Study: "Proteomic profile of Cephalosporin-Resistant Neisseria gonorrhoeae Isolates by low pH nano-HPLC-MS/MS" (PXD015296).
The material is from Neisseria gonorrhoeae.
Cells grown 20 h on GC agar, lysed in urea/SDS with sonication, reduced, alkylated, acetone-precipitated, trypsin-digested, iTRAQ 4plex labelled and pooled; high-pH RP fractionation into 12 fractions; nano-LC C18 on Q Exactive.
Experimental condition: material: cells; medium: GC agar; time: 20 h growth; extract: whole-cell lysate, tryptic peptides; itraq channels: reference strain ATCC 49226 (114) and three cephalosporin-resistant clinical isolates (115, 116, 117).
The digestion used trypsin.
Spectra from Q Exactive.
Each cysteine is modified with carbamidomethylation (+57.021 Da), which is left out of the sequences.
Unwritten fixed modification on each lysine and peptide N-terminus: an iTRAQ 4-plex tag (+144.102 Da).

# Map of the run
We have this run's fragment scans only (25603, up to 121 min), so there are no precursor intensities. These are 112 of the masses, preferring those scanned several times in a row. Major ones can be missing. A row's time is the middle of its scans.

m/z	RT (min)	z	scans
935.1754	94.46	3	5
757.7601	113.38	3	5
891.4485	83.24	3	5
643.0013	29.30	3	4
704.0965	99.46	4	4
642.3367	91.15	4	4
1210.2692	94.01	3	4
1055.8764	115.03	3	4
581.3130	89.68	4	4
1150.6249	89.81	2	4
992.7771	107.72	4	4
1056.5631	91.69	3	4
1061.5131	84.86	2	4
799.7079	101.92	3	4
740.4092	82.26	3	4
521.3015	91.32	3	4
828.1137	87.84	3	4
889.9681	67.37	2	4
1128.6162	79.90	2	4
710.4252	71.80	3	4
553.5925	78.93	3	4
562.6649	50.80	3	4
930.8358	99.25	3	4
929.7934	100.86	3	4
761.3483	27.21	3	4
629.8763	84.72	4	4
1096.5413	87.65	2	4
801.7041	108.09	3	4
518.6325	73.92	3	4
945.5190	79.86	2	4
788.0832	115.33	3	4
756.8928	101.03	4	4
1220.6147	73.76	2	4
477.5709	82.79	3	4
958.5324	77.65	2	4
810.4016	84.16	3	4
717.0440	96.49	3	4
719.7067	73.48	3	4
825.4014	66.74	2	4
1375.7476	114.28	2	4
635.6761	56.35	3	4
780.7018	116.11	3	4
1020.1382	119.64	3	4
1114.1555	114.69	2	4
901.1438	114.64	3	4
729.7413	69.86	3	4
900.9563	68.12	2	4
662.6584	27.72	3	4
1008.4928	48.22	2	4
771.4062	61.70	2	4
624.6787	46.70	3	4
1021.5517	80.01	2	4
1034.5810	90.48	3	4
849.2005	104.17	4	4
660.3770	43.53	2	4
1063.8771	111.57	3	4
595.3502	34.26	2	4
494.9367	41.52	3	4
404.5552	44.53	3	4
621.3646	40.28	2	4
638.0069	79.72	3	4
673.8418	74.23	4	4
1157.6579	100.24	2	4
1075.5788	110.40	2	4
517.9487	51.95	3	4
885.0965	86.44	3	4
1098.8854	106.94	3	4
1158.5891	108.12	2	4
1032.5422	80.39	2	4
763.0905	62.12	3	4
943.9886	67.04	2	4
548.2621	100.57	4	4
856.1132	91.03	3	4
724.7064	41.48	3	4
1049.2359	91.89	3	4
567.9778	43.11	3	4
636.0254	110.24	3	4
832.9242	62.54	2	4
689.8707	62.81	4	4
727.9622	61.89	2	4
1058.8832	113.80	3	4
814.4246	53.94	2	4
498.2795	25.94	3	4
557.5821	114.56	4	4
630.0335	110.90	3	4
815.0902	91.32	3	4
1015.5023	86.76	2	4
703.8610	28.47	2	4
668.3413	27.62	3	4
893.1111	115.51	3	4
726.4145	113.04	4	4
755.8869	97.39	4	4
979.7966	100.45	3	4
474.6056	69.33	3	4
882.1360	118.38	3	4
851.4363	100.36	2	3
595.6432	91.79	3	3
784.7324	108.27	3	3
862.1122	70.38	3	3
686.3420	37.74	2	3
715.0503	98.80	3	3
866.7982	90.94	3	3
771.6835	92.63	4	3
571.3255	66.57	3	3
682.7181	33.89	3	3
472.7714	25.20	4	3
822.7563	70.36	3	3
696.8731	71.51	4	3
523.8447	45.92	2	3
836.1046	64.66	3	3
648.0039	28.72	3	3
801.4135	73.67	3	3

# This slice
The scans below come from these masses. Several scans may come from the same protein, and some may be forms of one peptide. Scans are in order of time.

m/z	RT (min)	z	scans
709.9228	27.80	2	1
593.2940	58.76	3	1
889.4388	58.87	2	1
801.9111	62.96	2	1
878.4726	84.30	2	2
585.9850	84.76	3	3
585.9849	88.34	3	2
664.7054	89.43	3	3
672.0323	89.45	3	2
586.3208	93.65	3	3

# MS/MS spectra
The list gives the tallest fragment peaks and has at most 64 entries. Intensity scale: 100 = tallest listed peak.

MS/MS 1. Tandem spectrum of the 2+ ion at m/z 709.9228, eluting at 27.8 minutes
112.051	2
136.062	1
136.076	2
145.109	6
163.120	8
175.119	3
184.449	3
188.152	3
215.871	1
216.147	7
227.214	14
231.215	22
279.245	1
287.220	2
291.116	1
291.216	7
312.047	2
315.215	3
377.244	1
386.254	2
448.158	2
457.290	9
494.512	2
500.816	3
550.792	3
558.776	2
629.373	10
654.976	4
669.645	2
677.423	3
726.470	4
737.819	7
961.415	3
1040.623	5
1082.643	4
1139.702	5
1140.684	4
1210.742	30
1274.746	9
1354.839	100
Sequences that fit:
1. AVAALRPGM(ox)TK (prob. 80%)
Protein: Outer membrane protein assembly factor BamE (smpA, A0A1D3EW25), if the peptide is right
Fragment matches: intact tag at 145.11 | a1 at 188.15 | b1 at 216.15 | a2 at 287.22 | y1 at 291.22 | b2 at 315.22 | b3 at 386.25 | b4 at 457.29 | y5-CH4SO at 629.37 | b6 at 726.47 | y10-CH4SO at 1139.70

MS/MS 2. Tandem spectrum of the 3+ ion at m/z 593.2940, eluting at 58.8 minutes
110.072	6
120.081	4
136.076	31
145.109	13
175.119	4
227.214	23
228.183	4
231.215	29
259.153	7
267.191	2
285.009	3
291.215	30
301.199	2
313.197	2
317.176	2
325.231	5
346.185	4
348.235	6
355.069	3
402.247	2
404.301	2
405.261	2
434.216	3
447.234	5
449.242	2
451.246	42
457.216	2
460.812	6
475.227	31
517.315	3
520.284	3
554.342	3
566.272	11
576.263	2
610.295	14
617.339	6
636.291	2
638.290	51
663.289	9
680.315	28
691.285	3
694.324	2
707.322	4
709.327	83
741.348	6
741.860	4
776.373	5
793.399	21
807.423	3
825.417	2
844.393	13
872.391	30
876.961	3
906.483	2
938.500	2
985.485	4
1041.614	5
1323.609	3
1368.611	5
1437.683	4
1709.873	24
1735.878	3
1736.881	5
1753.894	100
Sequences that fit:
1. NSEYAYILNDCK (prob. 99%)
Protein: Long-chain-fatty-acid--CoA ligase (fadD_2, A0AB74EG14)
Fragment matches: imm. Y at 136.08 | intact tag at 145.11 | b1 at 259.15 | y1 at 291.22 | b2 at 346.19 | y2-NH3 at 434.22 | a3 at 447.23 | y2 at 451.25 | b3-H2O at 457.22 | b3 at 475.23 | y3 at 566.27 | a4 at 610.30 | b4 at 638.29 | y4-NH3 at 663.29 | y4 at 680.32 | b5 at 709.33 | y5-NH3 at 776.37 | y5 at 793.40 | a6 at 844.39 | b6 at 872.39 | y6 at 906.48

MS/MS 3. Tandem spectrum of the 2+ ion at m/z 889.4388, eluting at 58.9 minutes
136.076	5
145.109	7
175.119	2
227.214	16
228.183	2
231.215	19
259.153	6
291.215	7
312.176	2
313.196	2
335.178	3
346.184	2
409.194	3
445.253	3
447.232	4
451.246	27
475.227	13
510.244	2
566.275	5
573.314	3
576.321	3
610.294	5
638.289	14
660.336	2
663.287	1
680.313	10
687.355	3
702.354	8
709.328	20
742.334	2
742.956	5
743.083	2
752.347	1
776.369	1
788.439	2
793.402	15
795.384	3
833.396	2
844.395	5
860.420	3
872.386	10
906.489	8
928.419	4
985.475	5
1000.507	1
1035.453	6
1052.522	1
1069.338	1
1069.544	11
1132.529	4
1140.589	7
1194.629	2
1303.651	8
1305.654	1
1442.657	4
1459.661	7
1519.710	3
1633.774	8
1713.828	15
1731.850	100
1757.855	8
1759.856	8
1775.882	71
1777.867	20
Same neutral mass as scan 2, at another charge and at about the same time. The peaks in common include that scan's b5, b6, y1, y2, y3, y4, y5 and y6.
Sequences that fit:
1. NSEYAYILNDCK (prob. 99%)
Protein: Long-chain-fatty-acid--CoA ligase (fadD_2, A0AB74EG14)
Fragment matches: imm. Y at 136.08 | intact tag at 145.11 | b1 at 259.15 | y1 at 291.22 | b2 at 346.18 | a3 at 447.23 | y2 at 451.25 | b3 at 475.23 | y3 at 566.28 | a4 at 610.29 | b4 at 638.29 | y4-NH3 at 663.29 | y4 at 680.31 | b5 at 709.33 | y5-NH3 at 776.37 | y5 at 793.40 | a6 at 844.40 | b6 at 872.39 | y6 at 906.49 | b7 at 985.48 | y7-NH3 at 1052.52 | y7 at 1069.54 | y8 at 1140.59 | y9 at 1303.65 | y11 at 1519.71 | p at 1777.87

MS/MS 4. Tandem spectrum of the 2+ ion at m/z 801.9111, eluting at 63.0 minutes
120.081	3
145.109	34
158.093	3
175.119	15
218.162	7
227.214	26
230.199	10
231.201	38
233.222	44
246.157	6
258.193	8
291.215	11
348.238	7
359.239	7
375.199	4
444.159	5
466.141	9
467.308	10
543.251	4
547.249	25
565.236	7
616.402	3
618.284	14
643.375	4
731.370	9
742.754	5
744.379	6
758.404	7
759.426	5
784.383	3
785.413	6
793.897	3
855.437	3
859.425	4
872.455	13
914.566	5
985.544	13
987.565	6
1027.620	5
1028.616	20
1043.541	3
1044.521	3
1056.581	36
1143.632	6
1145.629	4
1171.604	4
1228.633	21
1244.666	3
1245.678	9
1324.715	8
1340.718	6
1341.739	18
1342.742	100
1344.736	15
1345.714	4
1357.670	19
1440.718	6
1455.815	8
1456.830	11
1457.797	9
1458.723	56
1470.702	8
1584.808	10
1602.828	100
Sequences that fit:
1. TEGDALQNAAEALR (prob. 99%)
Protein: Outer membrane protein assembly factor BamE (smpA, A0A1D3EW25)
Fragment matches: intact tag at 145.11 | y1-NH3 at 158.09 | y1 at 175.12 | a1 at 218.16 | b1 at 246.16 | y3 at 359.24 | b2 at 375.20 | b4 at 547.25 | b5 at 618.28 | b6 at 731.37 | y8-NH3 at 855.44 | b7 at 859.43 | y8 at 872.46 | y9 at 985.54 | y10 at 1056.58 | y11 at 1171.60 | y12 at 1228.63 | y13 at 1357.67 | p at 1602.83

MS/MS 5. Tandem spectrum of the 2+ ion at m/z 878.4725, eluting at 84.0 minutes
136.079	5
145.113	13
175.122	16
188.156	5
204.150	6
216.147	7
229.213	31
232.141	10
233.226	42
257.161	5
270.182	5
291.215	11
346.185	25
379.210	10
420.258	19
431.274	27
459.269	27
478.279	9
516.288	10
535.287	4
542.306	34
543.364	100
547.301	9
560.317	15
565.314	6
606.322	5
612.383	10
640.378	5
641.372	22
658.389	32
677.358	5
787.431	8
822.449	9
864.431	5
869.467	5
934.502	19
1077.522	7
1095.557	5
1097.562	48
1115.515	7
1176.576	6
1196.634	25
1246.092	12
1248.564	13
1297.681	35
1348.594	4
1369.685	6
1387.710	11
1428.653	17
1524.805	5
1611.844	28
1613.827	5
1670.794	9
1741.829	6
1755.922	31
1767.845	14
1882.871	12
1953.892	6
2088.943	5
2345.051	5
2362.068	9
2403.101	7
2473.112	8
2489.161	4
Sequences that fit:
1. SNLTVYFEN(deam)GVLVR (prob. 99%)
Protein: Outer membrane protein assembly factor BamE (smpA, A0A1D3EW25)
Fragment matches: b1 at 232.14 | y2-NH3 at 257.16 | int GVL at 270.18 | b2 at 346.19 | a3 at 431.27 | b3 at 459.27 | b4-H2O at 542.31 | y5 at 543.36 | b4 at 560.32 | b5-H2O at 641.37 | y6 at 658.39 | y7 at 787.43 | b6 at 822.45 | p-H2O^2 at 869.47 | y8 at 934.50 | y9 at 1097.56 | y10 at 1196.63 | y11 at 1297.68 | b11 at 1369.69 | y13 at 1524.81

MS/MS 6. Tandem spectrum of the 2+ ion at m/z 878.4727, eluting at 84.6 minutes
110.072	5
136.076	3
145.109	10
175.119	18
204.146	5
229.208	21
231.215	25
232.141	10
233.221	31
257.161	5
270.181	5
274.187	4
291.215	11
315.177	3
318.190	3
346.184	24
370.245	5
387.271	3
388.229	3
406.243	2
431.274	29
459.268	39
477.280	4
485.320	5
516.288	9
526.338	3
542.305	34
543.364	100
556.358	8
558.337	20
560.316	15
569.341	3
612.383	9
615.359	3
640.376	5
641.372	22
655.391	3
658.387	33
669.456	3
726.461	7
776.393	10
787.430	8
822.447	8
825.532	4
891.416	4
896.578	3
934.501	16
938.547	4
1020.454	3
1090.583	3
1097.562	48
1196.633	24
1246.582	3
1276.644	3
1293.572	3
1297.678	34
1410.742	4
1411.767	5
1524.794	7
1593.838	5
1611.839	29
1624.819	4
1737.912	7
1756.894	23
Same precursor as scan 5. The peaks in common include scan 5's y5, y6, y7, y8, y9, y10, y11 and y13.
Sequences that fit:
1. SNLTVYFEN(deam)GVLVR (prob. 99%)
Protein: Outer membrane protein assembly factor BamE (smpA, A0A1D3EW25)
Fragment matches: imm. Y at 136.08 | intact tag at 145.11 | y1 at 175.12 | a1 at 204.15 | b1 at 232.14 | y2-NH3 at 257.16 | int GVL at 270.18 | y2 at 274.19 | a2 at 318.19 | b2 at 346.18 | y3-NH3 at 370.25 | y3 at 387.27 | a3 at 431.27 | b3 at 459.27 | y5-NH3 at 526.34 | b4-H2O at 542.31 | y5 at 543.36 | b4 at 560.32 | b5-H2O at 641.37 | y6 at 658.39 | y7 at 787.43 | b6 at 822.45 | y8 at 934.50 | y9 at 1097.56 | y10 at 1196.63 | y11 at 1297.68 | y13 at 1524.79

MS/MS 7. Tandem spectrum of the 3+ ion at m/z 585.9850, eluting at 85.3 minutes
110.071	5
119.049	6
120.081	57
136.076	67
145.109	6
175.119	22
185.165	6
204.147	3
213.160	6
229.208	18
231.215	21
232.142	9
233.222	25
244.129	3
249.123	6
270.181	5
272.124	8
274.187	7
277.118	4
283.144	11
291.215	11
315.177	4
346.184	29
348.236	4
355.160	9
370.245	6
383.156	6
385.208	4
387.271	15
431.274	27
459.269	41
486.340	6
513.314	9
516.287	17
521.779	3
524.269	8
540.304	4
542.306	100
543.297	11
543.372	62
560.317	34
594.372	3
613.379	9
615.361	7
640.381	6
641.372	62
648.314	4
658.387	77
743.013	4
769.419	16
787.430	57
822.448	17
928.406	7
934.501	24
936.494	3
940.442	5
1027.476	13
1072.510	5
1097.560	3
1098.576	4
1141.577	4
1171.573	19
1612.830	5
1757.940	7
Same neutral mass as scan 6, at another charge. Recurring here: scan 6's b6, y1, y2, y3, y6, y7, y8 and y9.
Sequences that fit:
1. SNLTVYFEN(deam)GVLVR (prob. 99%)
Protein: Outer membrane protein assembly factor BamE (smpA, A0A1D3EW25)
Fragment matches: imm. F at 120.08 | imm. Y at 136.08 | intact tag at 145.11 | y1 at 175.12 | int VL-CO at 185.17 | a1 at 204.15 | int VL at 213.16 | b1 at 232.14 | int FE-CO at 249.12 | int GVL at 270.18 | int N(deam)GV at 272.12 | y2 at 274.19 | int FE at 277.12 | b2 at 346.18 | y3-NH3 at 370.25 | int N(deam)GVL at 385.21 | y3 at 387.27 | a3 at 431.27 | b3 at 459.27 | y4 at 486.34 | b4-H2O at 542.31 | b4 at 560.32 | b5-H2O at 641.37 | y6 at 658.39 | y7-H2O at 769.42 | y7 at 787.43 | b6 at 822.45 | y8 at 934.50 | y9 at 1097.56

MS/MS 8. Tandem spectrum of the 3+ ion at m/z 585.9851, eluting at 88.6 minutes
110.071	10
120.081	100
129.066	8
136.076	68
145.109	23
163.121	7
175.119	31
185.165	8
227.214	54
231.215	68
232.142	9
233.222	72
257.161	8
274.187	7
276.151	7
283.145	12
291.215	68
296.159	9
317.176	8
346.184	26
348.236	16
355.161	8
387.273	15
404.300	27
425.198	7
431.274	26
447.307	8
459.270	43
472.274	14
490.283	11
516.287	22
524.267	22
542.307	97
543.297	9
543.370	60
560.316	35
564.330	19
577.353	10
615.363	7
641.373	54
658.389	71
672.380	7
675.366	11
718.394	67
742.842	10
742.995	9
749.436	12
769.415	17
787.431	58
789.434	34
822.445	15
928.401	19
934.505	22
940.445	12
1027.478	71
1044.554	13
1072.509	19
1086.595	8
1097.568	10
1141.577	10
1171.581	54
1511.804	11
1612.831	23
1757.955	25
Same precursor as scan 7, but 3 min later. The peaks in common include that scan's b6, y1, y2, y3, y6, y7, y8 and y9.
Sequences that fit:
1. SNLTVYFEN(deam)GVLVR (prob. 99%)
Protein: Outer membrane protein assembly factor BamE (smpA, A0A1D3EW25)
Fragment matches: imm. F at 120.08 | imm. Y at 136.08 | intact tag at 145.11 | y1 at 175.12 | b1 at 232.14 | y2-NH3 at 257.16 | y2 at 274.19 | b2 at 346.18 | y3 at 387.27 | a3 at 431.27 | b3 at 459.27 | b4-H2O at 542.31 | b4 at 560.32 | b5-H2O at 641.37 | y6 at 658.39 | y7-H2O at 769.42 | y7 at 787.43 | b6 at 822.45 | y8 at 934.51 | y9 at 1097.57

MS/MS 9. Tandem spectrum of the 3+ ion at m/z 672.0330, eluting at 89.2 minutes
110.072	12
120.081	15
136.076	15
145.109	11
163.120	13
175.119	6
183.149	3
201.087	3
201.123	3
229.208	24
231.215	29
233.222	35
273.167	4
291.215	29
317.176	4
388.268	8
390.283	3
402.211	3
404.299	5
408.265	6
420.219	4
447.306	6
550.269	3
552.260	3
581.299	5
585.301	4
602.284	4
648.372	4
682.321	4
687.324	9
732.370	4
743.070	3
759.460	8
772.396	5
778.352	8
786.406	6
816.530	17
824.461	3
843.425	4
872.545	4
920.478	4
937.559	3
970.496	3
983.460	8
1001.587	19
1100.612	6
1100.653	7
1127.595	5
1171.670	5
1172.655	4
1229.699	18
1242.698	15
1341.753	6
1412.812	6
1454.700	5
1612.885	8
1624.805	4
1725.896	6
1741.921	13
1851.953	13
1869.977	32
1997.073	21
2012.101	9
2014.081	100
Sequences that fit: unknown

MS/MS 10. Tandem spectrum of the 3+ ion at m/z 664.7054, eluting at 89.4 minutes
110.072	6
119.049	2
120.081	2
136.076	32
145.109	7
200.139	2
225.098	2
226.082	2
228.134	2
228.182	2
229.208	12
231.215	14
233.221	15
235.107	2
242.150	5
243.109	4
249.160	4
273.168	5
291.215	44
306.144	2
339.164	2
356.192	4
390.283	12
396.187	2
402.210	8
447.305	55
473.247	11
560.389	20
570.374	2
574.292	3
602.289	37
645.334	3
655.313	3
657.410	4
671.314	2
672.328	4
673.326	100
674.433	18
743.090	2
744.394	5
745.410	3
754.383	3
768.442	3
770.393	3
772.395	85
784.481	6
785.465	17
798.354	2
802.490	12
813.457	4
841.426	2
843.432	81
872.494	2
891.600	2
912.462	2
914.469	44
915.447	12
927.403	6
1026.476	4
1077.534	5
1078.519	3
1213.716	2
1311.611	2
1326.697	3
Sequences that fit:
1. QEAEAVAAYLQNIGVK (prob. 99%)
Protein: Long-chain-fatty-acid--CoA ligase (fadD_2, A0AB74EG14)
Fragment matches: imm. Y at 136.08 | intact tag at 145.11 | int NI-CO at 200.14 | int NI at 228.13 | int AY at 235.11 | int LQ at 242.15 | int QN at 243.11 | b1 at 273.17 | y1 at 291.22 | int AAY at 306.14 | int LQN at 356.19 | y2 at 390.28 | b2 at 402.21 | y3 at 447.31 | b3 at 473.25 | y4 at 560.39 | a4 at 574.29 | b4 at 602.29 | a5 at 645.33 | b5-H2O at 655.31 | y5-NH3 at 657.41 | b5 at 673.33 | y5 at 674.43 | b6-H2O at 754.38 | b6 at 772.40 | y6-NH3 at 785.47 | y6 at 802.49 | b7 at 843.43 | b8 at 914.47 | b9 at 1077.53

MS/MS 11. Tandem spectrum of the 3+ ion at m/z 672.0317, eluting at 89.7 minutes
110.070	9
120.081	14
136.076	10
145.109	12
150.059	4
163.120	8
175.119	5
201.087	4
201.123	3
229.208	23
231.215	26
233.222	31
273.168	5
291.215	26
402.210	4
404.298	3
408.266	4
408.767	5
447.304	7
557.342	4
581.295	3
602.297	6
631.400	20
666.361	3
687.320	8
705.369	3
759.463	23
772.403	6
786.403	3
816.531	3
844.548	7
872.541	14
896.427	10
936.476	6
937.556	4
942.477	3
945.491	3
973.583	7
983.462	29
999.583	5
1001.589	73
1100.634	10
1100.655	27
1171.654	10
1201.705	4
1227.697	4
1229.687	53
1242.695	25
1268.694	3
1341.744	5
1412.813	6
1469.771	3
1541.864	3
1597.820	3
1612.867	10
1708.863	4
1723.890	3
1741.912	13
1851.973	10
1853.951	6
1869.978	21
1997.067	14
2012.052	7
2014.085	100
Sequences that fit: unknown

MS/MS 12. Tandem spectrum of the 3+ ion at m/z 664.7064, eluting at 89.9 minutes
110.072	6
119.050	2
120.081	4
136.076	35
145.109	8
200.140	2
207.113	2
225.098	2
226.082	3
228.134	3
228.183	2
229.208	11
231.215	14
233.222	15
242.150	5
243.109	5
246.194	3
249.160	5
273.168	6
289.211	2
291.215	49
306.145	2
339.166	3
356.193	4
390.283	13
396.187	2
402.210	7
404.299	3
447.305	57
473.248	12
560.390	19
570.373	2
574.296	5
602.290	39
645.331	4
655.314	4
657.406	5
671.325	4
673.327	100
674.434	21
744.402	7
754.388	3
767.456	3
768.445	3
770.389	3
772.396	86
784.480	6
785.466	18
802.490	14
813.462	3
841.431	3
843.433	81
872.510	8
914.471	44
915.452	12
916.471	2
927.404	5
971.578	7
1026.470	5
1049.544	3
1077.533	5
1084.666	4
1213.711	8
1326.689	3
The same precursor as scan 10. Recurring here: scan 10's b8, b9, y1, y2, y3, y4, y5 and y6.
Sequences that fit:
1. QEAEAVAAYLQNIGVK (prob. 99%)
Protein: Long-chain-fatty-acid--CoA ligase (fadD_2, A0AB74EG14)
Fragment matches: imm. Y at 136.08 | intact tag at 145.11 | int NI-CO at 200.14 | int NI at 228.13 | int LQ at 242.15 | int QN at 243.11 | b1 at 273.17 | y1 at 291.22 | int AAY at 306.15 | int LQN at 356.19 | y2 at 390.28 | b2 at 402.21 | y3 at 447.31 | b3 at 473.25 | y4 at 560.39 | a4 at 574.30 | b4 at 602.29 | a5 at 645.33 | b5-H2O at 655.31 | y5-NH3 at 657.41 | b5 at 673.33 | y5 at 674.43 | a6 at 744.40 | b6-H2O at 754.39 | b6 at 772.40 | y6-NH3 at 785.47 | y6 at 802.49 | b7 at 843.43 | b8 at 914.47 | a9 at 1049.54 | b9 at 1077.53

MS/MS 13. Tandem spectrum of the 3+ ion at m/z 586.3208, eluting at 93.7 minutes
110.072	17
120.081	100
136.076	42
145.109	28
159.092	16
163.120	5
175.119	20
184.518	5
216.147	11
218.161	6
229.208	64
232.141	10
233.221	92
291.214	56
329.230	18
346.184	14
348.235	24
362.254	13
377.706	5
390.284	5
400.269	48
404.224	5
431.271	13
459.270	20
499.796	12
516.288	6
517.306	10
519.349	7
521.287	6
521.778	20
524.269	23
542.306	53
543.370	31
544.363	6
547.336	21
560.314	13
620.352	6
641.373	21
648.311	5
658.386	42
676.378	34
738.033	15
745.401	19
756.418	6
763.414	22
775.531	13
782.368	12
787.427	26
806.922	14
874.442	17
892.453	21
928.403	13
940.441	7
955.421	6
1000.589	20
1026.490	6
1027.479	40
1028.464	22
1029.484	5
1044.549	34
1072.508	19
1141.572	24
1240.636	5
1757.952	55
Sequences that fit:
1. SNLTVYFEN(deam)GVLVR with an M+1 precursor (prob. 55%)
Protein: Outer membrane protein assembly factor BamE (smpA, A0A1D3EW25), if the peptide is right
Fragment matches: imm. F at 120.08 | imm. Y at 136.08 | intact tag at 145.11 | y1 at 175.12 | b1 at 232.14 | b2 at 346.18 | a3 at 431.27 | b3 at 459.27 | b4-H2O at 542.31 | b4 at 560.31 | b5-H2O at 641.37 | y6 at 658.39 | y7 at 787.43

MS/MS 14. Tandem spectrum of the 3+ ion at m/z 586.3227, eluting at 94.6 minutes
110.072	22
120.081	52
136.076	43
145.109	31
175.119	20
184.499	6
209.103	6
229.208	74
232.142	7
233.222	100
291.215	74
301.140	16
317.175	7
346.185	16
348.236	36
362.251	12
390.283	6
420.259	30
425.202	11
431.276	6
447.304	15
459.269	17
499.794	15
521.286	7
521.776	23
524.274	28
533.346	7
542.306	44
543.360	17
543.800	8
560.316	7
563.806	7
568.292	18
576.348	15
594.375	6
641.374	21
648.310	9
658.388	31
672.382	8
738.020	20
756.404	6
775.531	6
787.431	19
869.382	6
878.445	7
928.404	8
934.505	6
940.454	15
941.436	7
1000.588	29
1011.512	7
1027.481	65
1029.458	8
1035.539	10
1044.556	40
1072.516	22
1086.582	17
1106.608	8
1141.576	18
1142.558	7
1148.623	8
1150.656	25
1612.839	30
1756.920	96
Sequences that fit:
1. SNLTVYFEN(deam)GVLVR with an M+1 precursor (prob. 65%)
Protein: Outer membrane protein assembly factor BamE (smpA, A0A1D3EW25), if the peptide is right
Fragment matches: imm. F at 120.08 | imm. Y at 136.08 | intact tag at 145.11 | y1 at 175.12 | b1 at 232.14 | b2 at 346.19 | a3 at 431.28 | b3 at 459.27 | b4-H2O at 542.31 | y5 at 543.36 | b4 at 560.32 | b5-H2O at 641.37 | y6 at 658.39 | y7 at 787.43 | y8 at 934.51

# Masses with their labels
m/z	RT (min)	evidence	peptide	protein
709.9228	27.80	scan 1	AVAALRPGM(ox)TK (uncertain)	smpA, if the peptide is right
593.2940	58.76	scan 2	NSEYAYILNDCK	Long-chain-fatty-acid--CoA ligase (A0AB74EG14)
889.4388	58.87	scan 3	NSEYAYILNDCK	Long-chain-fatty-acid--CoA ligase (A0AB74EG14)
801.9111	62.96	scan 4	TEGDALQNAAEALR	smpA
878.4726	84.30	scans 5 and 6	SNLTVYFEN(deam)GVLVR	smpA
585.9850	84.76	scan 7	SNLTVYFEN(deam)GVLVR	smpA
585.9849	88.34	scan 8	SNLTVYFEN(deam)GVLVR	smpA
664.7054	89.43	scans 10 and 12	QEAEAVAAYLQNIGVK	Long-chain-fatty-acid--CoA ligase (A0AB74EG14)
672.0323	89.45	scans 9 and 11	unlabelled	-
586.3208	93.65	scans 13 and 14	SNLTVYFEN(deam)GVLVR with an M+1 precursor (uncertain)	smpA, if the peptide is right

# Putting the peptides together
- Scans 2, 3, 10 and 12: 2 peptides of Long-chain-fatty-acid--CoA ligase (fadD_2, A0AB74EG14). These scans cover residues 39-54 and 92-103 of its 517 residues.
- Scans 4, 5, 6, 7 and 8: 2 peptides of Outer membrane protein assembly factor BamE (smpA, A0A1D3EW25). These scans cover residues 90-117 of its 125 residues. Scans 1, 13 and 14 may belong here too.